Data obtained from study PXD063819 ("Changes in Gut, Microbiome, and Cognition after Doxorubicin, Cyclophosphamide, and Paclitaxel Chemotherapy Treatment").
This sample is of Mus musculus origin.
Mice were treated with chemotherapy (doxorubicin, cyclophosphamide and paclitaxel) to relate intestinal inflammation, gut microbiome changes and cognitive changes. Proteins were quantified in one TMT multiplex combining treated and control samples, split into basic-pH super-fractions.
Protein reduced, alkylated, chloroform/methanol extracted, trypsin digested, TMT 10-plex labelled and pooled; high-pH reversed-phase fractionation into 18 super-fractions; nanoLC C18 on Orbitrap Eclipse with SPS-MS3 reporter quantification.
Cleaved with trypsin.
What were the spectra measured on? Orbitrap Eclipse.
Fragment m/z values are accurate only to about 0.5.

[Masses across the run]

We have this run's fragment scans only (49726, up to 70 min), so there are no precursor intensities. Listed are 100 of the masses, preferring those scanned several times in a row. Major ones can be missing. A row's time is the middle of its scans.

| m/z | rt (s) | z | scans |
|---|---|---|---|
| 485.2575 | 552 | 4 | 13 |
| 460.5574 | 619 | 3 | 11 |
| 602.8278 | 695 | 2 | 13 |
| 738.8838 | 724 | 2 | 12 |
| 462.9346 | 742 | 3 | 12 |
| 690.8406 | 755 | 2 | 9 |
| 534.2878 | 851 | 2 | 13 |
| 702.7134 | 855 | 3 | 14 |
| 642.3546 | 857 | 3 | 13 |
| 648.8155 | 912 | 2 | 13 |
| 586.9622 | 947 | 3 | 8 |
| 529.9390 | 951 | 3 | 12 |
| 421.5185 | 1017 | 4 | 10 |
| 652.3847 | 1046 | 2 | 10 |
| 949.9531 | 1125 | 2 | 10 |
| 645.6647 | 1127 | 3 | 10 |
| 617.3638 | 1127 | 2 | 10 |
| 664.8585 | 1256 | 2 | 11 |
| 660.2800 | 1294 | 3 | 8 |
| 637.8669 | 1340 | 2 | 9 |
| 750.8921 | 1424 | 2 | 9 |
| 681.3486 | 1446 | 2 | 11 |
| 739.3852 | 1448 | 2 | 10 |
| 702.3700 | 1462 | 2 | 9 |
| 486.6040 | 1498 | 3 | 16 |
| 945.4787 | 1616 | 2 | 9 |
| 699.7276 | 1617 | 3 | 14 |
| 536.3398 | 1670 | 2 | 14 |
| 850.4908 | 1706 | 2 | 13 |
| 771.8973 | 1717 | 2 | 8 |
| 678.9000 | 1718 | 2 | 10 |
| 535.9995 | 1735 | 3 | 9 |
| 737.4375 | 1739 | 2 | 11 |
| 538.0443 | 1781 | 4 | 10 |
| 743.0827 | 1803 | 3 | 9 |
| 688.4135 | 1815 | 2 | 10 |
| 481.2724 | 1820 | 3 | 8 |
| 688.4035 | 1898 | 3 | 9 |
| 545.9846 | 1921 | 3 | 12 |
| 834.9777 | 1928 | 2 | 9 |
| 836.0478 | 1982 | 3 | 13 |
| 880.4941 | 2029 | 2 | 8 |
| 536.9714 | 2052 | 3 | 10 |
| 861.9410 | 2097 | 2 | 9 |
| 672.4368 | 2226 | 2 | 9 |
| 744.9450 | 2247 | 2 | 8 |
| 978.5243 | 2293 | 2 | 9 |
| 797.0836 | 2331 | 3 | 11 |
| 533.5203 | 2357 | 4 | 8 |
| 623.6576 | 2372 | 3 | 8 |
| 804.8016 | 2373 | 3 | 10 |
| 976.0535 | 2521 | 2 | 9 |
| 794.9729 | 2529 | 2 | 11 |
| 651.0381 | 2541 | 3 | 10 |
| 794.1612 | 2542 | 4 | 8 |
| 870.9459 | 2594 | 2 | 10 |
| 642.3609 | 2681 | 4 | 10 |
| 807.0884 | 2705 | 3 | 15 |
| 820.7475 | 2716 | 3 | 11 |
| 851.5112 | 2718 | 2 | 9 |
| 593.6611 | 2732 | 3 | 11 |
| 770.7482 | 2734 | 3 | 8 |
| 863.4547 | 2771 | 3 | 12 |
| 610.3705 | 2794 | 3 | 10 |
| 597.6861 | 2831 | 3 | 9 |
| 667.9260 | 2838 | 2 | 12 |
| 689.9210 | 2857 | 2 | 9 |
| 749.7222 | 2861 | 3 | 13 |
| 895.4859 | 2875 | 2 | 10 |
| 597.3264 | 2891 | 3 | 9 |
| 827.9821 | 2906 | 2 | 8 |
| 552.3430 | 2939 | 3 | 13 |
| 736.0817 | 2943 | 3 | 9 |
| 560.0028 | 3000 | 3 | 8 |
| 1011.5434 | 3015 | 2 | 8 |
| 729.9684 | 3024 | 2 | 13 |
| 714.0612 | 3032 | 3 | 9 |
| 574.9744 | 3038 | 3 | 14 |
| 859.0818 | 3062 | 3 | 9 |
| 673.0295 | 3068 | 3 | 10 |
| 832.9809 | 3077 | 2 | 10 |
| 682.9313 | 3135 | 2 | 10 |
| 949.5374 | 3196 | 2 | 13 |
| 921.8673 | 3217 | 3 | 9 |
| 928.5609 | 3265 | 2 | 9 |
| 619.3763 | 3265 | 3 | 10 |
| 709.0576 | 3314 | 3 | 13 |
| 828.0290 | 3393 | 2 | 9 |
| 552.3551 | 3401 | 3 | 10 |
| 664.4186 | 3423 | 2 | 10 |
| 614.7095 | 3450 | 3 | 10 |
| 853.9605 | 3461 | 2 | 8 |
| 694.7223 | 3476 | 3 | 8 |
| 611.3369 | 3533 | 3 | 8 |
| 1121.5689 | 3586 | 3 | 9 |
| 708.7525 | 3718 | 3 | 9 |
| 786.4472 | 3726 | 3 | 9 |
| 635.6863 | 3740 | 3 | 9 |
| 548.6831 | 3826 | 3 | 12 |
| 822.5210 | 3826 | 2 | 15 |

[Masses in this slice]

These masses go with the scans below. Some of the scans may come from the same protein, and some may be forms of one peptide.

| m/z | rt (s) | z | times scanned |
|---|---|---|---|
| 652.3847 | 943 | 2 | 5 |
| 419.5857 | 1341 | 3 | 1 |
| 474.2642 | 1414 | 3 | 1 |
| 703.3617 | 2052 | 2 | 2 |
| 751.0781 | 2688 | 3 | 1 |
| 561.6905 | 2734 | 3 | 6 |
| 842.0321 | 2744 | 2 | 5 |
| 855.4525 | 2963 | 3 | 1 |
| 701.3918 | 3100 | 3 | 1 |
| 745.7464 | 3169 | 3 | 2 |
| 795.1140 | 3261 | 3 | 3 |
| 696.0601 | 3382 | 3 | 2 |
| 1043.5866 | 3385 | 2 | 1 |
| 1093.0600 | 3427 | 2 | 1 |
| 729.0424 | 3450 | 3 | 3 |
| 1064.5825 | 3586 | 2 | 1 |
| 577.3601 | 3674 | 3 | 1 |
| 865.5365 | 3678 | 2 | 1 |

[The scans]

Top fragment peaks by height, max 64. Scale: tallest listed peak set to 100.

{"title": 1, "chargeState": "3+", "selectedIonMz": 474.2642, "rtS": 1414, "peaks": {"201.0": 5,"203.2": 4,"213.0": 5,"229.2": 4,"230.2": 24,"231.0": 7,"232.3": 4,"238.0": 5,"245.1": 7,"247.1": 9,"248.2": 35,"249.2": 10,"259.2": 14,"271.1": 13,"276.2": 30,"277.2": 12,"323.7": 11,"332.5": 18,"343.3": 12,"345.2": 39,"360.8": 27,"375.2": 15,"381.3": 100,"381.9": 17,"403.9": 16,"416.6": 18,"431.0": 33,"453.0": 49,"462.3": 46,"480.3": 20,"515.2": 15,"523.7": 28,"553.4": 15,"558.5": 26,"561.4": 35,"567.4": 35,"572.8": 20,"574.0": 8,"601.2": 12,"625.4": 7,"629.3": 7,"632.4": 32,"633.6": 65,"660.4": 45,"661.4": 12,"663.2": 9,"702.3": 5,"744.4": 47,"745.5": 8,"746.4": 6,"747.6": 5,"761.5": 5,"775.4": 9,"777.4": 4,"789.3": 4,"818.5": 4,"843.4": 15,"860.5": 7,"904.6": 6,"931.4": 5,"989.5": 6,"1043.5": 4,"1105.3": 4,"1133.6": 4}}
Fragment matches: 375.2 is y3 +SIR; 462.3 is y4 +S; 561.4 is y5 +V; 660.4 is y6 +V; 775.4 is y7 +D; 904.6 is y8 +E; 453.0 is y8++; 259.2 is b2++ +(+229.16)-MR; 323.7 is b3++ +E; 761.5 is b4 +D; 381.3 is b4++; 860.5 is b5 +V; 431.0 is b5++; 480.3 is b6++ +V; 523.7 is b7++ +S; 1133.6 is b8 +S; 567.4 is b8++; 271.1 is y2-NH3; 629.3 is b3-NH3; 744.4 is b4-NH3; 558.5 is b8-H2O++; 661.4 is y6 isotope; 745.5 is b4-NH3 isotope
Plausible peptides: {"(+229.16)-MREDVVSSIR": "high, 99%"}
From: Mitochondrial import receptor subunit TOM5 homolog (Tomm5, B1AXP6)

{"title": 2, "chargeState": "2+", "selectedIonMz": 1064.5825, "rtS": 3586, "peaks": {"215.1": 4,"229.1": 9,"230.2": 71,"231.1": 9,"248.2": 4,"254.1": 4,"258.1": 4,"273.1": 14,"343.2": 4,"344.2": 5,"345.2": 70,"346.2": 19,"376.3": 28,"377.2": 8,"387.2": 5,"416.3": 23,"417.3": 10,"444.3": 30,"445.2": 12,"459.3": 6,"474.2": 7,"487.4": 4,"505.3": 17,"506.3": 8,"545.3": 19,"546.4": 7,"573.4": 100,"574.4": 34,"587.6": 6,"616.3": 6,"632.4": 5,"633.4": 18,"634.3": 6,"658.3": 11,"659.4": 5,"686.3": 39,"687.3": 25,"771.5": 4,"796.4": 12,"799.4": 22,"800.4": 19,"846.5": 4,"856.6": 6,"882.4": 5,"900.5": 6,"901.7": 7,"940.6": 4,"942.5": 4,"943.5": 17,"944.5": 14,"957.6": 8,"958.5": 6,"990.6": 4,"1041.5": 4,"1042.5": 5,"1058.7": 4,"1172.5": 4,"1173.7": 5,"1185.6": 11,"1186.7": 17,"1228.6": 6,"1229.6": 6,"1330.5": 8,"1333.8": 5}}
Fragment matches: 376.3 is y1 +K(+229.16); 505.3 is y2 +E; 633.4 is y3 +Q; 796.4 is y4 +Y; 943.5 is y5 +F; 1228.6 is y8 +GLD; 345.2 is b1 +(+229.16)-D; 444.3 is b2 +V; 573.4 is b3 +E; 686.3 is b4 +L; 799.4 is b5 +L; 900.5 is b6 +T; 957.6 is b7 +G; 1185.6 is b9 +LD; 487.4 is y2-H2O; 616.3 is y3-NH3; 1041.5 is y6-NH3; 882.4 is b6-H2O; 416.3 is a2; 545.3 is a3; 658.3 is a4; 771.5 is a5; 377.2 is y1 isotope; 445.2 is b2 isotope; 506.3 is y2 isotope; 574.4 is b3 isotope; 634.3 is y3 isotope; 958.5 is b7 isotope
Plausible peptides: {"(+229.16)-DVELLTGLDFYQEK(+229.16)": "high, 99%"}
From: Ectonucleotide pyrophosphatase/phosphodiesterase family member 3 (Enpp3, Q6DYE8)

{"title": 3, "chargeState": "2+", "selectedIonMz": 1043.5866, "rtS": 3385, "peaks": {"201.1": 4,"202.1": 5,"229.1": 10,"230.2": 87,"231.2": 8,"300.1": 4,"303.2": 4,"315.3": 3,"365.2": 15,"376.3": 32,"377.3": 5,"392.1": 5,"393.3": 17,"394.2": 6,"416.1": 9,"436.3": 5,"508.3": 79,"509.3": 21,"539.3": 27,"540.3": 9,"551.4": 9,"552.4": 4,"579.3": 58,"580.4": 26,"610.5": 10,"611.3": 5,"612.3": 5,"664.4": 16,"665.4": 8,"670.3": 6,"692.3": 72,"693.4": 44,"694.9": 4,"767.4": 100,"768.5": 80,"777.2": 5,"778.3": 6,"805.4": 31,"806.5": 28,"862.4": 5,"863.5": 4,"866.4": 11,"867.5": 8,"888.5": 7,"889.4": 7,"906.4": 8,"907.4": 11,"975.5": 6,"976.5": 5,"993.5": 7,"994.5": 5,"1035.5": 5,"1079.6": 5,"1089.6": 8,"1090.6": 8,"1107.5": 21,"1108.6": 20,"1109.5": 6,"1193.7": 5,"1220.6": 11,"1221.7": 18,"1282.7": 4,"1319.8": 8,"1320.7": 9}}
Fragment matches: 376.3 is y1 +K(+229.16); 539.3 is y2 +Y; 670.3 is y3 +M; 767.4 is y4 +P; 866.4 is y5 +V; 393.3 is b1 +(+229.16)-Y; 508.3 is b2 +D; 579.3 is b3 +A; 692.3 is b4 +L; 805.4 is b5 +I; 906.4 is b6 +T; 993.5 is b7 +S; 1107.5 is b8 +N; 1220.6 is b9 +L; 1319.8 is b10 +V; 888.5 is b6-H2O; 975.5 is b7-H2O; 1089.6 is b8-H2O; 1090.6 is b8-NH3; 365.2 is a1; 551.4 is a3; 664.4 is a4; 1079.6 is a8; 377.3 is y1 isotope; 394.2 is b1 isotope; 509.3 is b2 isotope; 540.3 is y2 isotope; 580.4 is b3 isotope
Plausible peptides: {"(+229.16)-YDALITSNLVPMYK(+229.16)": "high, 99%"}
From: Ectonucleotide pyrophosphatase/phosphodiesterase family member 3 (Enpp3, Q6DYE8)

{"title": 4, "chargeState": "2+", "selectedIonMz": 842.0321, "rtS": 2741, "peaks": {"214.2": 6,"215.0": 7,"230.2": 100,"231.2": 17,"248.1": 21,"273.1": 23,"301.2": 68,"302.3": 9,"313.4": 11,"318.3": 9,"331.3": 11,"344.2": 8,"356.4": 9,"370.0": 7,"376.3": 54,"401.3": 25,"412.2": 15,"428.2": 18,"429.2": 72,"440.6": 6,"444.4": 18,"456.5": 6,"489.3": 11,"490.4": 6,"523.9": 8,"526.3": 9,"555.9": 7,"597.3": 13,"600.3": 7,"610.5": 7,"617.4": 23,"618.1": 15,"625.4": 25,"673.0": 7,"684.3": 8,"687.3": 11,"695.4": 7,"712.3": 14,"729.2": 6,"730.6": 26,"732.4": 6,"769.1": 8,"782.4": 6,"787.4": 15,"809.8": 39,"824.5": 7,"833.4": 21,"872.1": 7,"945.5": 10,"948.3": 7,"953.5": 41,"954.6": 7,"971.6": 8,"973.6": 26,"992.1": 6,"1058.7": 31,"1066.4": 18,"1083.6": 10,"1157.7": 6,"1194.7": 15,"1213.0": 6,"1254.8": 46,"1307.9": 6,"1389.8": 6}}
Fragment matches: 376.3 is y1 +K(+229.16); 489.3 is y2 +L; 617.4 is y3 +Q; 730.6 is y4 +L; 971.6 is y6 +QI; 1058.7 is y7 +S; 1157.7 is y8 +V; 1254.8 is y9 +P; 301.2 is b1 +(+229.16)-A; 429.2 is b2 +Q; 526.3 is b3 +P; 625.4 is b4 +V; 712.3 is b5 +S; 953.5 is b7 +QI; 1194.7 is b9 +LQ; 1307.9 is b10 +L; 600.3 is y3-NH3; 412.2 is b2-NH3; 695.4 is b5-NH3; 273.1 is a1; 401.3 is a2
Plausible peptides: {"(+229.16)-AQPVSQILQLK(+229.16)": "high, 99%"}
From: Ectonucleotide pyrophosphatase/phosphodiesterase family member 3 (Enpp3, Q6DYE8)

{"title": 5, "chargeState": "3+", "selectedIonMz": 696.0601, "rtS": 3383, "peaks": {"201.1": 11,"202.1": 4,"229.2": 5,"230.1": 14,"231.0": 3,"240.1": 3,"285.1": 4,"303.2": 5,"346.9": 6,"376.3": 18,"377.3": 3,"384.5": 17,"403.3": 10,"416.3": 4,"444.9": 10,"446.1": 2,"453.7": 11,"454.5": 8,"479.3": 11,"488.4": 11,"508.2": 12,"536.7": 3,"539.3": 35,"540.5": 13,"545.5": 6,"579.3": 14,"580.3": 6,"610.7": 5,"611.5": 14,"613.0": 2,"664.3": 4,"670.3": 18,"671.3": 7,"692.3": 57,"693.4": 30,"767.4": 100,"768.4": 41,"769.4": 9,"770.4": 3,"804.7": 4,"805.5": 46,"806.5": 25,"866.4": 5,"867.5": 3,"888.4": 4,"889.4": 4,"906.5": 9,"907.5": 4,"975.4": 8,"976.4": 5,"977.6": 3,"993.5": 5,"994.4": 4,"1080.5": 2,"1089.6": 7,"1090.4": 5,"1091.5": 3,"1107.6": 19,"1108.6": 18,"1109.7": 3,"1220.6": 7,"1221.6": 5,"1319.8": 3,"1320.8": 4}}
Same neutral mass as scan 3, in a different charge state and at about the same time. The peaks in common include scan 3's b8, b9, b10, y1, y2, y3, y4 and y5.
Fragment matches: 376.3 is y1 +K(+229.16); 539.3 is y2 +Y; 670.3 is y3 +M; 767.4 is y4 +P; 384.5 is y4++; 866.4 is y5 +V; 508.2 is b2 +(+229.16)-YD; 579.3 is b3 +A; 692.3 is b4 +L; 805.5 is b5 +I; 403.3 is b5++; 906.5 is b6 +T; 453.7 is b6++; 993.5 is b7 +S; 1107.6 is b8 +N; 1220.6 is b9 +L; 1319.8 is b10 +V; 888.4 is b6-H2O; 975.4 is b7-H2O; 488.4 is b7-H2O++; 1089.6 is b8-H2O; 377.3 is y1 isotope; 580.3 is b3 isotope; 671.3 is y3 isotope; 693.4 is b4 isotope; 768.4 is y4 isotope; 806.5 is b5 isotope; 867.5 is y5 isotope; 907.5 is b6 isotope; 976.4 is b7-H2O isotope; 1090.4 is b8-H2O isotope; 1221.6 is b9 isotope
Plausible peptides: {"(+229.16)-YDALITSNLVPMYK(+229.16)": "high, 99%"}
From: Ectonucleotide pyrophosphatase/phosphodiesterase family member 3 (Enpp3, Q6DYE8)

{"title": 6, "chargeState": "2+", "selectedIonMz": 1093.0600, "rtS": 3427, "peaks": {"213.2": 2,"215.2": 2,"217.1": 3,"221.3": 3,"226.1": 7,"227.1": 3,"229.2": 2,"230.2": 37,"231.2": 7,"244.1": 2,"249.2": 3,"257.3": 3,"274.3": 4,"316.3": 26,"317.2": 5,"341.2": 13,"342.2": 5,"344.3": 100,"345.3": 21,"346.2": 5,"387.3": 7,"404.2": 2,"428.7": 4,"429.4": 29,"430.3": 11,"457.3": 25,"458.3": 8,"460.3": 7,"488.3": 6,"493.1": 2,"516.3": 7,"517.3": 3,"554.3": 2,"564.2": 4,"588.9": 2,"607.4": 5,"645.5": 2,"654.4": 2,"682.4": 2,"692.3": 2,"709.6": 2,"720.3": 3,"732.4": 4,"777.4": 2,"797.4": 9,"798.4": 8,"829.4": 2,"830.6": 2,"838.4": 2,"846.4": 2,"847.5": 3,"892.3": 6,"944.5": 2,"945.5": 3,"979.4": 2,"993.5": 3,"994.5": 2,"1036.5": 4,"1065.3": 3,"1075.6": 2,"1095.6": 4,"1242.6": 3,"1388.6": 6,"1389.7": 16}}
Fragment matches: 274.3 is y2 +VR; 387.3 is y3 +I; 516.3 is y4 +E; 645.5 is y5 +E; 732.4 is y6 +S; 846.4 is y7 +N; 993.5 is y8 +F; 1388.6 is y11 +FFT; 344.3 is b1 +(+229.16)-N; 457.3 is b2 +I; 554.3 is b3 +P; 682.4 is b4 +Q; 797.4 is b5 +D; 944.5 is b6 +F; 829.4 is y7-NH3; 316.3 is a1; 429.4 is a2; 654.4 is a4; 458.3 is b2 isotope; 517.3 is y4 isotope; 994.5 is y8 isotope
Plausible peptides: {"(+229.16)-NIPQDFFTFNSEEIVR": "high, 99%"}
From: Ectonucleotide pyrophosphatase/phosphodiesterase family member 3 (Enpp3, Q6DYE8)

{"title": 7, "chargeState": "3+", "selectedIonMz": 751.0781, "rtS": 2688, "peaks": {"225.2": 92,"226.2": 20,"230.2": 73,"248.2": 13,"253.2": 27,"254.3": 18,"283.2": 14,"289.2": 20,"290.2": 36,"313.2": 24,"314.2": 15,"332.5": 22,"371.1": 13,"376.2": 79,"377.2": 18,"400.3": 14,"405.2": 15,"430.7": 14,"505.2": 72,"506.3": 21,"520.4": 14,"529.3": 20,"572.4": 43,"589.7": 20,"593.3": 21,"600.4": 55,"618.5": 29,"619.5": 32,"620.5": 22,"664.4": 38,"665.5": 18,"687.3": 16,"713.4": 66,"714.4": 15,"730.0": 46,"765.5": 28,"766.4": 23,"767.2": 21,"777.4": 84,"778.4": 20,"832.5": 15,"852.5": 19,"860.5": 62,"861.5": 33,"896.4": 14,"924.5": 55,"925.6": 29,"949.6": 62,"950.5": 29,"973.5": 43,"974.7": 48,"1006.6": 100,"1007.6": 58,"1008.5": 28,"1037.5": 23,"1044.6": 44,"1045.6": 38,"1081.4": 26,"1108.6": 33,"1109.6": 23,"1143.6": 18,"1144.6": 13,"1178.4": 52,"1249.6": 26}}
Fragment matches: 376.2 is y1 +K(+229.16); 505.2 is y2 +E; 253.2 is y2++; 618.5 is y3 +I; 765.5 is y4 +F; 852.5 is y5 +S; 949.6 is y6 +P; 1006.6 is y7 +G; 1143.6 is y8 +H; 572.4 is y8++; 593.3 is b3 +(+229.16)-SM(+15.99)E; 777.4 is b5 +AI; 924.5 is b6 +F; 1037.5 is b7 +L; 1108.6 is b8 +A; 289.2 is a1; 896.4 is a6; 664.4 is y10++ or b4; 377.2 is y1 isotope; 506.3 is y2 isotope; 778.4 is b5 isotope; 925.6 is b6 isotope; 950.5 is y6 isotope; 1007.6 is y7 isotope; 1109.6 is b8 isotope; 1144.6 is y8 isotope
Plausible peptides: {"(+229.16)-SM(+15.99)EAIFLAHGPSFIEK(+229.16)": "high, 99%"}
From: Ectonucleotide pyrophosphatase/phosphodiesterase family member 3 (Enpp3, Q6DYE8)

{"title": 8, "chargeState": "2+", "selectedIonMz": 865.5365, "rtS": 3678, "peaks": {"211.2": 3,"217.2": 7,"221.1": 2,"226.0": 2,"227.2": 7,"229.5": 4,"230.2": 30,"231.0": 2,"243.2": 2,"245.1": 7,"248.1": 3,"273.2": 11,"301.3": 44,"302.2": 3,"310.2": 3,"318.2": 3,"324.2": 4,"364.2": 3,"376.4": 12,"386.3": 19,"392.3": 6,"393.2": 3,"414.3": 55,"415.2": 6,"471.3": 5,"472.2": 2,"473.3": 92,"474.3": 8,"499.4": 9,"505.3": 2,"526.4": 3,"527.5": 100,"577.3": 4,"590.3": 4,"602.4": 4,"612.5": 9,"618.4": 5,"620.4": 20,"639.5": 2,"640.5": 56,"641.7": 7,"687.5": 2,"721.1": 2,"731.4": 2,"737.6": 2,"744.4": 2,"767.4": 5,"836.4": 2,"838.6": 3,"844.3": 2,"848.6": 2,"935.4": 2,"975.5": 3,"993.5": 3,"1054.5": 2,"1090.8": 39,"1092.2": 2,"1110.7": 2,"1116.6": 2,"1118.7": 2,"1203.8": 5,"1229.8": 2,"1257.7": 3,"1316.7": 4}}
Fragment matches: 376.4 is y1 +K(+229.16); 473.3 is y2 +P; 620.4 is y3 +F; 767.4 is y4 +F; 993.5 is y6 +EP; 1090.8 is y7 +P; 1203.8 is y8 +L; 1316.7 is y9 +L; 301.3 is b1 +(+229.16)-A; 414.3 is b2 +I; 527.5 is b3 +L; 640.5 is b4 +L; 737.6 is b5 +P; 1110.7 is b8 +EPF; 1257.7 is b9 +F; 273.2 is a1; 386.3 is a2; 499.4 is a3; 612.5 is a4; 838.6 is a6; 415.2 is b2 isotope; 474.3 is y2 isotope
Plausible peptides: {"(+229.16)-AILLPEPFFPK(+229.16)": "high, 99%"}
From: Butyrophilin-like protein 1 (Btnl1, Q7TST0)

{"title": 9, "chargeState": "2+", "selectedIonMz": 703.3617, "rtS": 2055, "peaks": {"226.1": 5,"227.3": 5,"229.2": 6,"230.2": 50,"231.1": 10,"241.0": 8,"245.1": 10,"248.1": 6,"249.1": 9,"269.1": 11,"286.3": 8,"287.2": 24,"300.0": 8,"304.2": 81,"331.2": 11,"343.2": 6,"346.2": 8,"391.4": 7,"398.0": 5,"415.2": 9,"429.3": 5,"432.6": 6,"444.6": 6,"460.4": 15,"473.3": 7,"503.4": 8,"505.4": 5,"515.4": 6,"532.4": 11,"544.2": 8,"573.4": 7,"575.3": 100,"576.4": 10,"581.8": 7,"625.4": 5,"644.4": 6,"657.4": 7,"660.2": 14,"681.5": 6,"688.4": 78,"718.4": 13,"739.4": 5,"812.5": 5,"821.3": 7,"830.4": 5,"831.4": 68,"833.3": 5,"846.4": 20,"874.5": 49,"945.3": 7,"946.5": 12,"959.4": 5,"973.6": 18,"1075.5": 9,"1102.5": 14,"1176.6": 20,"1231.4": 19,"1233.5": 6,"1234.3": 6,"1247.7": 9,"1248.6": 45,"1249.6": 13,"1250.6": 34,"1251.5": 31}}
Fragment matches: 304.2 is y2 +ER; 532.4 is y4 +VE; 718.4 is y5 +W; 831.4 is y6 +L; 946.5 is y7 +D; 1075.5 is y8 +E; 331.2 is b1 +(+229.16)-T; 460.4 is b2 +E; 575.3 is b3 +D; 688.4 is b4 +L; 874.5 is b5 +W; 973.6 is b6 +V; 1102.5 is b7 +E; 287.2 is y2-NH3; 415.2 is y3-H2O; 576.4 is b3 isotope
Plausible peptides: {"(+229.16)-TEDLWVEER": "high, 99%"}
From: Ectonucleotide pyrophosphatase/phosphodiesterase family member 3 (Enpp3, Q6DYE8)

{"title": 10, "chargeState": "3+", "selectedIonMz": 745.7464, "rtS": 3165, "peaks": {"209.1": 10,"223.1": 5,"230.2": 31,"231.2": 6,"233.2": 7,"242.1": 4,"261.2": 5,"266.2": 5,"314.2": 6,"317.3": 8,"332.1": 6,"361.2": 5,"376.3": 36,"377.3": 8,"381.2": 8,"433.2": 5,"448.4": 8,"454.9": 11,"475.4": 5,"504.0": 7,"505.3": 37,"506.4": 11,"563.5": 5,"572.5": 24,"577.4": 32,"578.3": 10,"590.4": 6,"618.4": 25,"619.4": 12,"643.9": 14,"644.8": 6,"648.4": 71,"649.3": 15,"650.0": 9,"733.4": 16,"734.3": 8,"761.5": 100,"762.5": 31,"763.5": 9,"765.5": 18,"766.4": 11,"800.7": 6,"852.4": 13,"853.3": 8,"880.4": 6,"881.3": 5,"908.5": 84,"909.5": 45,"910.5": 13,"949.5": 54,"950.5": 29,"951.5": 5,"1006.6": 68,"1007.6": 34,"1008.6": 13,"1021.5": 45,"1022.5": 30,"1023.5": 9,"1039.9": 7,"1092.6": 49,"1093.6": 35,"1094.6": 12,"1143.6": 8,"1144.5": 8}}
Compared with scan 7, this peptide measures about 16.00 Da lighter. Recurring here: that scan's y2, y3, y4, y5, y6, y7, y8 and y8++. Moved by the same mass: that scan's b3 to 577.4, b5 to 761.5, b6 to 908.5, b7 to 1021.5, b8 to 1092.6.
Fragment matches: 376.3 is y1 +K(+229.16); 505.3 is y2 +E; 618.4 is y3 +I; 765.5 is y4 +F; 852.4 is y5 +S; 949.5 is y6 +P; 475.4 is y6++; 1006.6 is y7 +G; 504.0 is y7++; 1143.6 is y8 +H; 572.5 is y8++; 317.3 is b1 +(+229.16)-S; 448.4 is b2 +M; 577.4 is b3 +E; 648.4 is b4 +A; 761.5 is b5 +I; 908.5 is b6 +F; 454.9 is b6++; 1021.5 is b7 +L; 1092.6 is b8 +A; 643.9 is b10++ +HG; 563.5 is y8-H2O++; 733.4 is a5; 377.3 is y1 isotope; 506.4 is y2 isotope; 578.3 is b3 isotope; 619.4 is y3 isotope; 649.3 is b4 isotope; 762.5 is b5 isotope; 766.4 is y4 isotope; 853.3 is y5 isotope; 909.5 is b6 isotope; 950.5 is y6 isotope; 1007.6 is y7 isotope; 1022.5 is b7 isotope; 1093.6 is b8 isotope
Plausible peptides: {"(+229.16)-SMEAIFLAHGPSFIEK(+229.16)": "high, 99%"}
From: Ectonucleotide pyrophosphatase/phosphodiesterase family member 3 (Enpp3, Q6DYE8)

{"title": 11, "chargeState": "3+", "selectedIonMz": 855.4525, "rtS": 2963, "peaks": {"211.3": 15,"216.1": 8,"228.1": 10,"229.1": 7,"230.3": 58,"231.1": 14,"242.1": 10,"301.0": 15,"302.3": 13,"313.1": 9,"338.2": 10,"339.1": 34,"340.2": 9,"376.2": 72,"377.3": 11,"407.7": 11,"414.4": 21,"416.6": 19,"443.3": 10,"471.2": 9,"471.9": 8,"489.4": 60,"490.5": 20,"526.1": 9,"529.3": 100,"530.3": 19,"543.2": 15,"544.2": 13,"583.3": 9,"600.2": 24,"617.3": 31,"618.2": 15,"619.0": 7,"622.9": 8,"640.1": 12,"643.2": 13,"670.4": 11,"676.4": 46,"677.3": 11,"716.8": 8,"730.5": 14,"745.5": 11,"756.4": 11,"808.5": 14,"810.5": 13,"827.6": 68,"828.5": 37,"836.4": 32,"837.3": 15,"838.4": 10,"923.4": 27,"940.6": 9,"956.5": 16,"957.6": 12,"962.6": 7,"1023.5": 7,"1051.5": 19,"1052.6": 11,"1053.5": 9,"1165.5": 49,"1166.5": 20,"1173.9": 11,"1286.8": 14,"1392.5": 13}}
Fragment matches: 376.2 is y1 +K(+229.16); 489.4 is y2 +L; 617.3 is y3 +Q; 730.5 is y4 +L; 827.6 is y5 +P; 956.5 is y6 +E; 543.2 is y7++ +E; 1286.8 is y9 +NS; 301.0 is b1 +(+229.16)-A; 529.3 is b3 +LD; 676.4 is b4 +F; 836.4 is b5 +C(+57.02); 923.4 is b6 +S; 1051.5 is b7 +Q; 1165.5 is b8 +N; 640.1 is b9++ +I; 1392.5 is b10 +N; 810.5 is y5-NH3; 1023.5 is a7; 414.4 is y5++ or b2; 377.3 is y1 isotope; 490.5 is y2 isotope; 530.3 is b3 isotope; 618.2 is y3 isotope; 677.3 is b4 isotope; 828.5 is y5 isotope; 837.3 is b5 isotope; 1052.6 is b7 isotope; 1166.5 is b8 isotope
Plausible peptides: {"(+229.16)-ALDFC(+57.02)SQNINSEEPLQLK(+229.16)": "high, 99%"}
From: Butyrophilin-like protein 1 (Btnl1, Q7TST0)

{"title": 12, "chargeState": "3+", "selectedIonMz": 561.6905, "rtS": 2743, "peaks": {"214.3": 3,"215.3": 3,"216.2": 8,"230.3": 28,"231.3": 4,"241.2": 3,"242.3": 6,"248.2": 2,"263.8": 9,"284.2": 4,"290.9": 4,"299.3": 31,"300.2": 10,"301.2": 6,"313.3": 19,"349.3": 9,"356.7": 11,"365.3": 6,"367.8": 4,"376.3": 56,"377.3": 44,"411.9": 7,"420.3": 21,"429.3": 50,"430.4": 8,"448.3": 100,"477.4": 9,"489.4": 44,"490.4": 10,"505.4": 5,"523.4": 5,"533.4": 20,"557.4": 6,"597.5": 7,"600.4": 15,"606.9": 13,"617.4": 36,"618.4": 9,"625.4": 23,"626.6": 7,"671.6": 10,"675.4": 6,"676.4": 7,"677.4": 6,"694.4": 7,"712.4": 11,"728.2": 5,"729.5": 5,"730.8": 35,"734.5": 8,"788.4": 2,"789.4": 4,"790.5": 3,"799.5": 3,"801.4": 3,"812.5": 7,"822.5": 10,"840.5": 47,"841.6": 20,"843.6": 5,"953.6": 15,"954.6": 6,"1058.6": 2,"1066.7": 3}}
The same neutral mass as scan 4, at another charge and at about the same time. Shared peaks include that scan's b2, b4, b5, b7, y1, y2, y3 and y7.
Fragment matches: 376.3 is y1 +K(+229.16); 489.4 is y2 +L; 617.4 is y3 +Q; 843.6 is y5 +IL; 1058.6 is y7 +SQ; 429.3 is b2 +(+229.16)-AQ; 263.8 is b3++ +P; 625.4 is b4 +V; 313.3 is b4++; 712.4 is b5 +S; 356.7 is b5++; 840.5 is b6 +Q; 953.6 is b7 +I; 477.4 is b7++; 1066.7 is b8 +L; 600.4 is y3-NH3; 694.4 is b5-H2O; 822.5 is b6-H2O; 430.4 is b2 isotope; 490.4 is y2 isotope; 618.4 is y3 isotope; 626.6 is b4 isotope; 841.6 is b6 isotope; 954.6 is b7 isotope
Plausible peptides: {"(+229.16)-AQPVSQILQLK(+229.16)": "high, 99%"}
From: Ectonucleotide pyrophosphatase/phosphodiesterase family member 3 (Enpp3, Q6DYE8)

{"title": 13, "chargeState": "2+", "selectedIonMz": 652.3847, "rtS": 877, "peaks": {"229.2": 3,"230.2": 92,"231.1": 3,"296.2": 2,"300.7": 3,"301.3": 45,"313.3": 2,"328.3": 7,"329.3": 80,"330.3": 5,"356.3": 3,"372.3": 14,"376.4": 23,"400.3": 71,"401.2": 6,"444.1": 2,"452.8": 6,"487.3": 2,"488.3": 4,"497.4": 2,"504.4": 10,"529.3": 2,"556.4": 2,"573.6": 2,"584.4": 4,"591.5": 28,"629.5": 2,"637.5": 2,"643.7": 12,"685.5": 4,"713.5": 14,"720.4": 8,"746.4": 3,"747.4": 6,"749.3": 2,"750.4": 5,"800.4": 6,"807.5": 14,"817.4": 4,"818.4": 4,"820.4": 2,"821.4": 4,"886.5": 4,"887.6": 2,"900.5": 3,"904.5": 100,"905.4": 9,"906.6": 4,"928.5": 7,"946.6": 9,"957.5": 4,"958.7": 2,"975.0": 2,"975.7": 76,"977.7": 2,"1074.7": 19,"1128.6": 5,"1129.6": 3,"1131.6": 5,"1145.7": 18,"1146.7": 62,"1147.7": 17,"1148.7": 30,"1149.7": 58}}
Fragment matches: 376.4 is y1 +K(+229.16); 504.4 is y2 +Q; 591.5 is y3 +S; 720.4 is y4 +E; 807.5 is y5 +S; 904.5 is y6 +P; 452.8 is y6++; 975.7 is y7 +A; 488.3 is y7++; 329.3 is b1 +(+229.16)-V; 400.3 is b2 +A; 497.4 is b3 +P; 584.4 is b4 +S; 713.5 is b5 +E; 800.4 is b6 +S; 928.5 is b7 +Q; 487.3 is y2-NH3; 886.5 is y6-H2O; 957.5 is y7-H2O; 301.3 is a1; 372.3 is a2; 685.5 is a5; 643.7 is precursor-H2O++; 401.2 is b2 isotope; 905.4 is y6 isotope; 958.7 is y7-H2O isotope
Plausible peptides: {"(+229.16)-VAPSESQK(+229.16)": "high, 99%"}
From: Ectonucleotide pyrophosphatase/phosphodiesterase family member 3 (Enpp3, Q6DYE8)

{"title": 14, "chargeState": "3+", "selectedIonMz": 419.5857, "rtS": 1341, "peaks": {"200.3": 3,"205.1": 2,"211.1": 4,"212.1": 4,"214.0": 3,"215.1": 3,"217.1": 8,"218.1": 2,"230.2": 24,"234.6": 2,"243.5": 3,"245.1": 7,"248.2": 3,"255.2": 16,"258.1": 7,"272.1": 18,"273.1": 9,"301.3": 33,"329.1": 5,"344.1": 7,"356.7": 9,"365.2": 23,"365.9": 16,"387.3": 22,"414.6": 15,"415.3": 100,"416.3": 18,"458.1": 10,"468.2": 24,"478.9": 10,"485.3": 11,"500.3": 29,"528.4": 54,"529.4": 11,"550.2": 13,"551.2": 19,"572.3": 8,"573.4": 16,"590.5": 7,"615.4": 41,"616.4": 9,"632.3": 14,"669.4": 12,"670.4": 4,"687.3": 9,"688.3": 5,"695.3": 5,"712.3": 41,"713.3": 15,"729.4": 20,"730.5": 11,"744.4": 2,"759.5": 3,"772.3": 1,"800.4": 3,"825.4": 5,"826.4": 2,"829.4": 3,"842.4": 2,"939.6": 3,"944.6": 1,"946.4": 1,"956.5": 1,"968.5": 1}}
Fragment matches: 272.1 is y2 +PR; 485.3 is y4 +GR; 632.3 is y5 +F; 729.4 is y6 +P; 365.2 is y6++; 956.5 is y8 +NL; 478.9 is y8++; 301.3 is b1 +(+229.16)-A; 528.4 is b3 +NL; 255.2 is y2-NH3; 939.6 is y8-NH3; 500.3 is a3; 415.3 is b2 or b6++; 529.4 is b3 isotope; 730.5 is y6 isotope
Plausible peptides: {"(+229.16)-ANLPFGRPR": "high, 99%"}
From: Ectonucleotide pyrophosphatase/phosphodiesterase family member 3 (Enpp3, Q6DYE8)

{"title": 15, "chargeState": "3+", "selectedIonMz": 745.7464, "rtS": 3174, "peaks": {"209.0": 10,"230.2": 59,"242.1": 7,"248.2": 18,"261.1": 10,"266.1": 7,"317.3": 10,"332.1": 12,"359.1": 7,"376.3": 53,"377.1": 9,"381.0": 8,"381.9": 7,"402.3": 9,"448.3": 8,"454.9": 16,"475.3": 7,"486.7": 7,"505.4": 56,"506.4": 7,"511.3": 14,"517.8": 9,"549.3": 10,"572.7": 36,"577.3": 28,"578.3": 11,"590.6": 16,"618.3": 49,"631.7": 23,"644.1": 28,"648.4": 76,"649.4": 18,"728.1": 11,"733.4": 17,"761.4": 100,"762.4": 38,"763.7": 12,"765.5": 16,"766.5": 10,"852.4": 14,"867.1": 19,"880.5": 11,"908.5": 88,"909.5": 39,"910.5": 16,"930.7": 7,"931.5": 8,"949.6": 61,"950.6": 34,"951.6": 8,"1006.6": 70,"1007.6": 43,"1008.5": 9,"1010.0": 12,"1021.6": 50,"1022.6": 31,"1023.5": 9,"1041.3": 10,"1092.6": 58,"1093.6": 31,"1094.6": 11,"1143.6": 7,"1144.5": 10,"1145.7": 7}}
The same precursor as scan 10 and at about the same time. Recurring here: that scan's y3, y4, y5, y6, y6++, y7, y8 and y8++.
Fragment matches: 376.3 is y1 +K(+229.16); 505.4 is y2 +E; 618.3 is y3 +I; 765.5 is y4 +F; 852.4 is y5 +S; 949.6 is y6 +P; 475.3 is y6++; 1006.6 is y7 +G; 1143.6 is y8 +H; 572.7 is y8++; 317.3 is b1 +(+229.16)-S; 448.3 is b2 +M; 577.3 is b3 +E; 648.4 is b4 +A; 761.4 is b5 +I; 908.5 is b6 +F; 454.9 is b6++; 1021.6 is b7 +L; 511.3 is b7++; 1092.6 is b8 +A; 644.1 is b10++ +HG; 930.7 is b15++; 931.5 is y6-H2O; 549.3 is a3; 733.4 is a5; 880.5 is a6; 377.1 is y1 isotope; 506.4 is y2 isotope; 578.3 is b3 isotope; 649.4 is b4 isotope; 762.4 is b5 isotope; 909.5 is b6 isotope; 950.6 is y6 isotope; 1007.6 is y7 isotope; 1022.6 is b7 isotope; 1093.6 is b8 isotope
Plausible peptides: {"(+229.16)-SMEAIFLAHGPSFIEK(+229.16)": "high, 99%"}
From: Ectonucleotide pyrophosphatase/phosphodiesterase family member 3 (Enpp3, Q6DYE8)

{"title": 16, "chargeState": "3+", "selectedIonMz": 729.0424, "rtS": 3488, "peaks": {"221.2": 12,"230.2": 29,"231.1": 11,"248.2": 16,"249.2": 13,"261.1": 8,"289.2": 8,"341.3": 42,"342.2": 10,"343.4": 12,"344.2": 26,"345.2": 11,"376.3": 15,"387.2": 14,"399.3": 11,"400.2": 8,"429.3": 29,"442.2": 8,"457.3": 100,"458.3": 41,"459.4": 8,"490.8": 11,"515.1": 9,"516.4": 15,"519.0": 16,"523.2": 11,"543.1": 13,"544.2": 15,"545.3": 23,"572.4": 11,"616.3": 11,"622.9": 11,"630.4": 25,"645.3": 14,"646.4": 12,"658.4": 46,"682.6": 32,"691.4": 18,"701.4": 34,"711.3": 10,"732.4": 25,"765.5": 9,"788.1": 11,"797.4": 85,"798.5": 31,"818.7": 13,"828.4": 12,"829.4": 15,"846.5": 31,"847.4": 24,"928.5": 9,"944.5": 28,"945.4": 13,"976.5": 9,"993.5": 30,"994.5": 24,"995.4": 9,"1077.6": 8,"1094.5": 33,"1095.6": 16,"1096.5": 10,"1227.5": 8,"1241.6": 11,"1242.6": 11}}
The same neutral mass as scan 6, at another charge. Shared peaks include scan 6's b5, b6, y3, y4, y5, y6, y7 and y8.
Fragment matches: 387.2 is y3 +IVR; 516.4 is y4 +E; 645.3 is y5 +E; 732.4 is y6 +S; 846.5 is y7 +N; 993.5 is y8 +F; 1094.5 is y9 +T; 1241.6 is y10 +F; 344.2 is b1 +(+229.16)-N; 457.3 is b2 +I; 797.4 is b5 +PQD; 944.5 is b6 +F; 828.4 is y7-H2O; 829.4 is y7-NH3; 976.5 is y8-NH3; 1077.6 is y9-NH3; 429.3 is a2; 458.3 is b2 isotope; 798.5 is b5 isotope; 945.4 is b6 isotope; 994.5 is y8 isotope; 1095.6 is y9 isotope
Plausible peptides: {"(+229.16)-NIPQDFFTFNSEEIVR": "high, 99%"}
From: Ectonucleotide pyrophosphatase/phosphodiesterase family member 3 (Enpp3, Q6DYE8)

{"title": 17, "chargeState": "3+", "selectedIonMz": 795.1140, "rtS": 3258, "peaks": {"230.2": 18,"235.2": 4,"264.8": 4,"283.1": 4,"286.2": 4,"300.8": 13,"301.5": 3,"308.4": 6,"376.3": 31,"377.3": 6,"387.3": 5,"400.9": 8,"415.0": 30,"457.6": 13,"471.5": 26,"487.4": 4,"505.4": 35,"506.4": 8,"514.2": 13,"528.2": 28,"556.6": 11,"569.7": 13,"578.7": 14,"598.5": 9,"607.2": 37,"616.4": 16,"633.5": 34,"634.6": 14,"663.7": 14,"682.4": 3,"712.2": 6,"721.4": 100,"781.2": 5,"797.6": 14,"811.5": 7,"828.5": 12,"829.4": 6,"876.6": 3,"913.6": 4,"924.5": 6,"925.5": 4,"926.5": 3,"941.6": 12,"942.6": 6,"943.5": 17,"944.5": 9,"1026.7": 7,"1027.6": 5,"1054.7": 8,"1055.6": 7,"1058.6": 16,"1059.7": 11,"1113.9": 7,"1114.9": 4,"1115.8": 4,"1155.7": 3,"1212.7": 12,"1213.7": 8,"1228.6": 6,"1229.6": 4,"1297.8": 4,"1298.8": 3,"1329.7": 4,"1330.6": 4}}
Relative to scan 2, this peptide measures about 255.17 Da heavier. The peaks in common include scan 2's y1, y2, y3, y5 and y8. Shifted by that mass: scan 2's b3 to 828.5 (b5 here), b4 to 941.6 (b6 here), b5 to 1054.7 (b7 here), b6 to 1155.7 (b8 here), b7 to 1212.7 (b9 here).
Fragment matches: 376.3 is y1 +K(+229.16); 505.4 is y2 +E; 633.5 is y3 +Q; 943.5 is y5 +FY; 1058.6 is y6 +D; 1228.6 is y8 +GL; 1329.7 is y9 +T; 300.8 is b3++ +(+229.16)-VRD; 828.5 is b5 +VE; 415.0 is b5++; 941.6 is b6 +L; 471.5 is b6++; 1054.7 is b7 +L; 528.2 is b7++; 1155.7 is b8 +T; 578.7 is b8++; 1212.7 is b9 +G; 607.2 is b9++; 663.7 is b10++ +L; 487.4 is y2-H2O; 616.4 is y3-NH3; 682.4 is b4-NH3; 811.5 is b5-NH3; 924.5 is b6-NH3; 913.6 is a6; 1026.7 is a7; 377.3 is y1 isotope; 506.4 is y2 isotope; 634.6 is y3 isotope; 829.4 is b5 isotope; 942.6 is b6 isotope; 944.5 is y5 isotope; 1055.6 is b7 isotope; 1059.7 is y6 isotope; 1213.7 is b9 isotope; 1229.6 is y8 isotope; 1330.6 is y9 isotope
Plausible peptides: {"(+229.16)-VRDVELLTGLDFYQEK(+229.16)": "high, 99%"}
From: Ectonucleotide pyrophosphatase/phosphodiesterase family member 3 (Enpp3, Q6DYE8)

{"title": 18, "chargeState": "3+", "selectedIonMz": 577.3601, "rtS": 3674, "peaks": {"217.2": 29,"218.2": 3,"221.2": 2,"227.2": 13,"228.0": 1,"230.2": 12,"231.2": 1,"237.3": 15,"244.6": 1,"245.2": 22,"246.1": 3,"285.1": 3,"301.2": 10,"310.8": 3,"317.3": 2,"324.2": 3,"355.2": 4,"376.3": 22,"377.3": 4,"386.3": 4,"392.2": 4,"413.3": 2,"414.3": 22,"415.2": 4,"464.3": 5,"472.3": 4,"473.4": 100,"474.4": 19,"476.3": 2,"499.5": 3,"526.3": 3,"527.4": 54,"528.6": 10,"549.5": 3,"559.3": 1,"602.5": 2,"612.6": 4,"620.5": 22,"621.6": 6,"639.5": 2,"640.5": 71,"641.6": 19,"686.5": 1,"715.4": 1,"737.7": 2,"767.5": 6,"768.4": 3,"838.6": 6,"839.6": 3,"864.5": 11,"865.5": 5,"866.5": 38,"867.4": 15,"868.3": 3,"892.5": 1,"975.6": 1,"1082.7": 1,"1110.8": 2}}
The same neutral mass as scan 8, at another charge and at about the same time. Recurring here: scan 8's b2, b3, b4, b8, y1, y2, y3 and y4.
Fragment matches: 376.3 is y1 +K(+229.16); 473.4 is y2 +P; 237.3 is y2++; 620.5 is y3 +F; 310.8 is y3++; 767.5 is y4 +F; 864.5 is y5 +P; 301.2 is b1 +(+229.16)-A; 414.3 is b2 +I; 527.4 is b3 +L; 640.5 is b4 +L; 866.5 is b6 +PE; 1110.8 is b8 +PF; 386.3 is a2; 499.5 is a3; 377.3 is y1 isotope; 415.2 is b2 isotope; 474.4 is y2 isotope; 528.6 is b3 isotope; 621.6 is y3 isotope; 641.6 is b4 isotope; 768.4 is y4 isotope; 865.5 is y5 isotope; 867.4 is b6 isotope
Plausible peptides: {"(+229.16)-AILLPEPFFPK(+229.16)": "high, 99%"}
From: Butyrophilin-like protein 1 (Btnl1, Q7TST0)

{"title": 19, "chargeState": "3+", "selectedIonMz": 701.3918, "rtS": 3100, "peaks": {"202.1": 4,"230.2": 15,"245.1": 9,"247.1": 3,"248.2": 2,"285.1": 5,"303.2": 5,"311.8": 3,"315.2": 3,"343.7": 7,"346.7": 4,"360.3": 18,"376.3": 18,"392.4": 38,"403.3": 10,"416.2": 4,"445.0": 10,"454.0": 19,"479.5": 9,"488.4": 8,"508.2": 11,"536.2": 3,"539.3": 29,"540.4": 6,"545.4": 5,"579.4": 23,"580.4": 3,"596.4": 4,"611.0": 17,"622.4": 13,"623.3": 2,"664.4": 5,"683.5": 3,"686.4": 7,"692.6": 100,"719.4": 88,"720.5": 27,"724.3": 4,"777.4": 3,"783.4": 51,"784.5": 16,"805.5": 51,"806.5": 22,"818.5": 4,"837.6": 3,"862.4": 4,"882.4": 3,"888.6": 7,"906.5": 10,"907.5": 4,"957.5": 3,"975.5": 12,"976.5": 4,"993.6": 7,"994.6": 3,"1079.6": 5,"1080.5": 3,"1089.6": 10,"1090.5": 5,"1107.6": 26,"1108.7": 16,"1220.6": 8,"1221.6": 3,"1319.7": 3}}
Relative to scan 3, this peptide measures about 15.99 Da heavier. Shared peaks include scan 3's b5, b6, b7, b8, b9, b10, y1 and y2. Shifted by that mass: scan 3's y3 to 686.4, y4 to 783.4, y5 to 882.4.
Fragment matches: 376.3 is y1 +K(+229.16); 539.3 is y2 +Y; 686.4 is y3 +M(+15.99); 343.7 is y3++; 783.4 is y4 +P; 392.4 is y4++; 882.4 is y5 +V; 508.2 is b2 +(+229.16)-YD; 579.4 is b3 +A; 805.5 is b5 +LI; 403.3 is b5++; 906.5 is b6 +T; 454.0 is b6++; 993.6 is b7 +S; 1107.6 is b8 +N; 1220.6 is b9 +L; 611.0 is b9++; 1319.7 is b10 +V; 975.5 is b7-H2O; 488.4 is b7-H2O++; 1089.6 is b8-H2O; 545.4 is b8-H2O++; 777.4 is a5; 540.4 is y2 isotope; 580.4 is b3 isotope; 784.5 is y4 isotope; 806.5 is b5 isotope; 907.5 is b6 isotope; 976.5 is b7-H2O isotope; 994.6 is b7 isotope; 1108.7 is b8 isotope; 1221.6 is b9 isotope
Plausible peptides: {"(+229.16)-YDALITSNLVPM(+15.99)YK(+229.16)": "high, 99%"}
From: Ectonucleotide pyrophosphatase/phosphodiesterase family member 3 (Enpp3, Q6DYE8)

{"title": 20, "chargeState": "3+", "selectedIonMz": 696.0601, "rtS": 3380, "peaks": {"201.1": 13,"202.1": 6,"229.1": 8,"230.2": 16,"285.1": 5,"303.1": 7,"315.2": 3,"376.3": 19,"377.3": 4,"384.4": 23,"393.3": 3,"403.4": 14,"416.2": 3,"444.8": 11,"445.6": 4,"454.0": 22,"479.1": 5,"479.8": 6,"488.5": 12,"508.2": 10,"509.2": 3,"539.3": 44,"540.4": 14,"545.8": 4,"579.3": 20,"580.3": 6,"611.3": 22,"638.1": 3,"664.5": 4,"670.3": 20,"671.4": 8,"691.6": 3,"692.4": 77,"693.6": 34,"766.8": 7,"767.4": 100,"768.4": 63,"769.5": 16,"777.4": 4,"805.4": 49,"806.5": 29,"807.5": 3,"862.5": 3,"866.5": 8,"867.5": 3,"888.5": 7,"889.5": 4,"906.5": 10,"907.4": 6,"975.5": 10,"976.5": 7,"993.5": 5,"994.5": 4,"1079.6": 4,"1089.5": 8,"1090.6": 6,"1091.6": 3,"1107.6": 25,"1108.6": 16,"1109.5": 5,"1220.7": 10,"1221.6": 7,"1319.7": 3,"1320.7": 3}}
The same precursor as scan 5 and at about the same time. Recurring here: that scan's b9, b10, y1, y2, y3, y4, y4++ and y5.
Fragment matches: 376.3 is y1 +K(+229.16); 539.3 is y2 +Y; 670.3 is y3 +M; 767.4 is y4 +P; 384.4 is y4++; 866.5 is y5 +V; 393.3 is b1 +(+229.16)-Y; 508.2 is b2 +D; 579.3 is b3 +A; 692.4 is b4 +L; 805.4 is b5 +I; 403.4 is b5++; 906.5 is b6 +T; 454.0 is b6++; 993.5 is b7 +S; 1107.6 is b8 +N; 1220.7 is b9 +L; 611.3 is b9++; 1319.7 is b10 +V; 888.5 is b6-H2O; 975.5 is b7-H2O; 488.5 is b7-H2O++; 1089.5 is b8-H2O; 777.4 is a5; 377.3 is y1 isotope; 509.2 is b2 isotope; 540.4 is y2 isotope; 580.3 is b3 isotope; 671.4 is y3 isotope; 693.6 is b4 isotope; 768.4 is y4 isotope; 806.5 is b5 isotope; 867.5 is y5 isotope; 889.5 is b6-H2O isotope; 907.4 is b6 isotope; 976.5 is b7-H2O isotope; 994.5 is b7 isotope; 1108.6 is b8 isotope; 1221.6 is b9 isotope
Plausible peptides: {"(+229.16)-YDALITSNLVPMYK(+229.16)": "high, 99%"}
From: Ectonucleotide pyrophosphatase/phosphodiesterase family member 3 (Enpp3, Q6DYE8)

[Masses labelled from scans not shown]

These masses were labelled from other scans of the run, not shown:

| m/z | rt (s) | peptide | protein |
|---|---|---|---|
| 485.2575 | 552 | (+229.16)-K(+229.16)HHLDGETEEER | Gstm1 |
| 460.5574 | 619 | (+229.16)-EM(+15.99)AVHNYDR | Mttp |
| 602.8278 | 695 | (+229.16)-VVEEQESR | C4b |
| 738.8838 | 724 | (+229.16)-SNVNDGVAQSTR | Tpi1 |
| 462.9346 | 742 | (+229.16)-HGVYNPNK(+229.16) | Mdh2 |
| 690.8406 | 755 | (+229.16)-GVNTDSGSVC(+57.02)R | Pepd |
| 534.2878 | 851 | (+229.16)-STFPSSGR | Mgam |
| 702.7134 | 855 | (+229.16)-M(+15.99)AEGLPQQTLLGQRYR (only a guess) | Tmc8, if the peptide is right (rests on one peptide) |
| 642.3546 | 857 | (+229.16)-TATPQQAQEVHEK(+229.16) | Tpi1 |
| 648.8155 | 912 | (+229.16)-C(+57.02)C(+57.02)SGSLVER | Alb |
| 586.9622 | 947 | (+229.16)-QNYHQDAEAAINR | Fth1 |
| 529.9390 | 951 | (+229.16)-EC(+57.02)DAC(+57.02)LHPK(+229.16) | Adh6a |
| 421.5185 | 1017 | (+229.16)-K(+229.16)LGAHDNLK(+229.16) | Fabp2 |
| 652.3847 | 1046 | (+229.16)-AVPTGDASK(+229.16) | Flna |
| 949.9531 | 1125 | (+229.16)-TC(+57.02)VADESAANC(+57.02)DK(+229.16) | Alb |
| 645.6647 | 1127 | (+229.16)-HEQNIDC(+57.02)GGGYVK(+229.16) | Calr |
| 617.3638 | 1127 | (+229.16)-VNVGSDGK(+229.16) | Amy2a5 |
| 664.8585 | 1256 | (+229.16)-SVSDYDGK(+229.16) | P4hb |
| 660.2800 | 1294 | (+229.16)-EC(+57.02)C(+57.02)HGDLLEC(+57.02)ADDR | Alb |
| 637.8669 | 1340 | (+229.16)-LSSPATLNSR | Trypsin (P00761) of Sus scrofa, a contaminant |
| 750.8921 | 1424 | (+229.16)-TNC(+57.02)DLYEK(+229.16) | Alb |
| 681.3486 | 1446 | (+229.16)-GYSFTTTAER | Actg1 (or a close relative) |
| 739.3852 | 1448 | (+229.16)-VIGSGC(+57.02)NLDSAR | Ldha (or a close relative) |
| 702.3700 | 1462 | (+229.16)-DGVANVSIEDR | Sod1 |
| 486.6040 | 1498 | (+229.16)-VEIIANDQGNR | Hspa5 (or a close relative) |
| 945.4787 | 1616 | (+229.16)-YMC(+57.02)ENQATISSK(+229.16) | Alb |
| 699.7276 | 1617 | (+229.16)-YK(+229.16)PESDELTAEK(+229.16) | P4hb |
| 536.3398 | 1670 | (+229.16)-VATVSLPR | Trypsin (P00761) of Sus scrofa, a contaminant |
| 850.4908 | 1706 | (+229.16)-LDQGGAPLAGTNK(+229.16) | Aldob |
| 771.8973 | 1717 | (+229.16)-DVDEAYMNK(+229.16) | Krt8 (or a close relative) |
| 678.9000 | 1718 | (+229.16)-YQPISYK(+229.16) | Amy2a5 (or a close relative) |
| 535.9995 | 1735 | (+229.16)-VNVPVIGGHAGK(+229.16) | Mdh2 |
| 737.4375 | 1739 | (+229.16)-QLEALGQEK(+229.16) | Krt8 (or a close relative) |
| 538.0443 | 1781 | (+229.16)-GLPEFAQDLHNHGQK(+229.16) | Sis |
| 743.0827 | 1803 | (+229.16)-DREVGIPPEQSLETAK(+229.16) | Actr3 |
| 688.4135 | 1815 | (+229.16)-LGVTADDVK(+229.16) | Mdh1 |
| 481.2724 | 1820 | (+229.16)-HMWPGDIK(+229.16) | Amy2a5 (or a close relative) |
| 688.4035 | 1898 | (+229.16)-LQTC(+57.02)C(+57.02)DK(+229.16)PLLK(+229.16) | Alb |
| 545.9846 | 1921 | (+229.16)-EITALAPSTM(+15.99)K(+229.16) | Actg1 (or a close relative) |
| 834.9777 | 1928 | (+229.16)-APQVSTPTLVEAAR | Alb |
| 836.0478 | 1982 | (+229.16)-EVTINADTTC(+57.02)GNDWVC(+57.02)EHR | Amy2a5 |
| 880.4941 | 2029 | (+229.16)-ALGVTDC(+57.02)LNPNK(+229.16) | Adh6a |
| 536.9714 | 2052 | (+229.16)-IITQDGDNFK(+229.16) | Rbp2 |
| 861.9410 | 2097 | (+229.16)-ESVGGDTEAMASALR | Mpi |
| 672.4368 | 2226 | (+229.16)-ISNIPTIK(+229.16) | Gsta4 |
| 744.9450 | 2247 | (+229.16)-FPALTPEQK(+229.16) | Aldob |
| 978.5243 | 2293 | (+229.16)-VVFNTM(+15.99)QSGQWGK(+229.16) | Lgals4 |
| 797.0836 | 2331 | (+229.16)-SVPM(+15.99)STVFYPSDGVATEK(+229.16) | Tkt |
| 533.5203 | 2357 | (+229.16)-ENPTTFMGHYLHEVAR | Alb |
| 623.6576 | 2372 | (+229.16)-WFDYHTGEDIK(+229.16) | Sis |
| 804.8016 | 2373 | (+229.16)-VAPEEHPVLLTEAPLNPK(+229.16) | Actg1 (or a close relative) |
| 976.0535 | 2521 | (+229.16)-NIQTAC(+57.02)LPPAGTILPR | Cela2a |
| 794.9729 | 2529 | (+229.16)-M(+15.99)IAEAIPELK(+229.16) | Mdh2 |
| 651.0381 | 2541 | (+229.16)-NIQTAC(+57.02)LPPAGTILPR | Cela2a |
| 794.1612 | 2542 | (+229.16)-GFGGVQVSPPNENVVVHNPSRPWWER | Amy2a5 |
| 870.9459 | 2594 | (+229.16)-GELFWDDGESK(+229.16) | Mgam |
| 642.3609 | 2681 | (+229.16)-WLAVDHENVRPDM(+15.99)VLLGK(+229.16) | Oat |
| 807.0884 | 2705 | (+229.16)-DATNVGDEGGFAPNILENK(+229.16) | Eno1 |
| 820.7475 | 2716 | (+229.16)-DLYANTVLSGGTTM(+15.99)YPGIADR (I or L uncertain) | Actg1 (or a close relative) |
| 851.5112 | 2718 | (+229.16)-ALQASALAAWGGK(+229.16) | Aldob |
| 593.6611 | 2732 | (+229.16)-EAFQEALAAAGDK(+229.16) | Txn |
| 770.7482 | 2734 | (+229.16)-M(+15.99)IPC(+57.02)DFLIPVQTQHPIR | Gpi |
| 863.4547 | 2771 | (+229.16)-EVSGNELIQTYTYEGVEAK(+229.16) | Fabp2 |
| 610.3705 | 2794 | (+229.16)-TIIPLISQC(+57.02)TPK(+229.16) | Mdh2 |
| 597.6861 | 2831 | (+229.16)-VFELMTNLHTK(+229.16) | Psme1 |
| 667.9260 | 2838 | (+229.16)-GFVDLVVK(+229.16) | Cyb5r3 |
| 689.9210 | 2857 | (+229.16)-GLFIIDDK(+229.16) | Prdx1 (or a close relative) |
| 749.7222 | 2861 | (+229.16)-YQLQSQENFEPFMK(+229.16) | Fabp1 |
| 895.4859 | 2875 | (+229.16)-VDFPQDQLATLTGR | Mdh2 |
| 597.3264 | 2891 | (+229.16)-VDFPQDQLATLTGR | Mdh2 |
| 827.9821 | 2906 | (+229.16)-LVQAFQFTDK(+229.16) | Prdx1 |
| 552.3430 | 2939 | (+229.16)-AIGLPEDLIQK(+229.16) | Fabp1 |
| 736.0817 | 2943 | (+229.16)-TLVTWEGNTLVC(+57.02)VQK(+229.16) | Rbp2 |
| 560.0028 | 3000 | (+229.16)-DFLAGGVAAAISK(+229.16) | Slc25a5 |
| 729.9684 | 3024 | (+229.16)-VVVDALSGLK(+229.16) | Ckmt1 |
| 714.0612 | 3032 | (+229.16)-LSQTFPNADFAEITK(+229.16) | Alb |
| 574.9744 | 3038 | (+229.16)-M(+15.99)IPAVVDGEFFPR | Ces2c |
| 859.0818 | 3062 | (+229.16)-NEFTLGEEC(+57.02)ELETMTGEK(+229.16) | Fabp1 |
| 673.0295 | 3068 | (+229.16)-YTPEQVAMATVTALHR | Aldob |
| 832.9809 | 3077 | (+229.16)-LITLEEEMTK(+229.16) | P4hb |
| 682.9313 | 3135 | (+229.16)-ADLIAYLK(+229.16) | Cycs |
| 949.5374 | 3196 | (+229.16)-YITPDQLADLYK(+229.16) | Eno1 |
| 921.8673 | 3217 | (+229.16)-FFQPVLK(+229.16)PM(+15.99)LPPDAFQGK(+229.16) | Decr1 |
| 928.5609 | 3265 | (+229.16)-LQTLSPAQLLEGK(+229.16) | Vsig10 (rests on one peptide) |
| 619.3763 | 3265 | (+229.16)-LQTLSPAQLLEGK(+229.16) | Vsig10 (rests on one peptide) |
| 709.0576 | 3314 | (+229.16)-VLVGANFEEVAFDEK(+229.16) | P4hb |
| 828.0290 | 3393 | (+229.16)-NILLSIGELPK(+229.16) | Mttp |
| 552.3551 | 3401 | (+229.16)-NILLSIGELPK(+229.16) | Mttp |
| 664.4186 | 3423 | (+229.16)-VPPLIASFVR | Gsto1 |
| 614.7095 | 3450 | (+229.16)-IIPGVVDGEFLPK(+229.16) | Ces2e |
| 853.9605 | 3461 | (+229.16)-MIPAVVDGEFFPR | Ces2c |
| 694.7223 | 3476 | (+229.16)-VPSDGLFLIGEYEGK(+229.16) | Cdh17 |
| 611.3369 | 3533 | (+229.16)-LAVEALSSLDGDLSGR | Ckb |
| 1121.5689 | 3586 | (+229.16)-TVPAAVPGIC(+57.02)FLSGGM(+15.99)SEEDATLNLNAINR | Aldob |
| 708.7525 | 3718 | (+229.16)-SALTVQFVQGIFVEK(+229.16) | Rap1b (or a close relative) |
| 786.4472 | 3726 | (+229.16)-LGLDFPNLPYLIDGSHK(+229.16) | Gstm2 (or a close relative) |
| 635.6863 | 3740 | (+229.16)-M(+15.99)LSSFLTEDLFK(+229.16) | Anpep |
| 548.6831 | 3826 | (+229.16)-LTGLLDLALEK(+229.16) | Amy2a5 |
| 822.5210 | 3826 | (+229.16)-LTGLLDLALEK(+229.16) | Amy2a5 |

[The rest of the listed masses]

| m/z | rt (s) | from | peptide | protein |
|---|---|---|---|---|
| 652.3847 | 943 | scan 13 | (+229.16)-VAPSESQK(+229.16) | Enpp3 |
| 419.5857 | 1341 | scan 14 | (+229.16)-ANLPFGRPR | Enpp3 |
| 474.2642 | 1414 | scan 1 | (+229.16)-MREDVVSSIR | Tomm5 |
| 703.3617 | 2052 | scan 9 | (+229.16)-TEDLWVEER | Enpp3 |
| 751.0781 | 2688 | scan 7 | (+229.16)-SM(+15.99)EAIFLAHGPSFIEK(+229.16) | Enpp3 |
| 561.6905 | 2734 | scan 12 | (+229.16)-AQPVSQILQLK(+229.16) | Enpp3 |
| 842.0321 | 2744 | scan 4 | (+229.16)-AQPVSQILQLK(+229.16) | Enpp3 |
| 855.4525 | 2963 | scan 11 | (+229.16)-ALDFC(+57.02)SQNINSEEPLQLK(+229.16) | Btnl1 |
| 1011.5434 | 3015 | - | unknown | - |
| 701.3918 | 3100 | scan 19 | (+229.16)-YDALITSNLVPM(+15.99)YK(+229.16) | Enpp3 |
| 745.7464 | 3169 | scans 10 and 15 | (+229.16)-SMEAIFLAHGPSFIEK(+229.16) | Enpp3 |
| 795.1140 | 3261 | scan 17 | (+229.16)-VRDVELLTGLDFYQEK(+229.16) | Enpp3 |
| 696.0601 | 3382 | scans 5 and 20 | (+229.16)-YDALITSNLVPMYK(+229.16) | Enpp3 |
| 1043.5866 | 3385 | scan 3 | (+229.16)-YDALITSNLVPMYK(+229.16) | Enpp3 |
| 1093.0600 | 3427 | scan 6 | (+229.16)-NIPQDFFTFNSEEIVR | Enpp3 |
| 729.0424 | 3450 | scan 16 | (+229.16)-NIPQDFFTFNSEEIVR | Enpp3 |
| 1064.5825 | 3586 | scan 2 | (+229.16)-DVELLTGLDFYQEK(+229.16) | Enpp3 |
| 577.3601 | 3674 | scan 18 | (+229.16)-AILLPEPFFPK(+229.16) | Btnl1 |
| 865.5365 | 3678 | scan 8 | (+229.16)-AILLPEPFFPK(+229.16) | Btnl1 |

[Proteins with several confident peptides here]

- Scans 2, 3, 4, 5, 6, 7, 9, 10, 12, 13, 14, 15, 16, 17, 19 and 20: 9 peptides of Ectonucleotide pyrophosphatase/phosphodiesterase family member 3 (Enpp3, Q6DYE8). These scans cover residues 409-424, 490-505, 606-614, 671-678, 705-718, 822-830 and 838-864 of its 874 residues.
- Scans 8, 11 and 18: 2 peptides of Butyrophilin-like protein 1 (Btnl1, Q7TST0). These scans cover residues 235-245 and 435-452 of its 509 residues.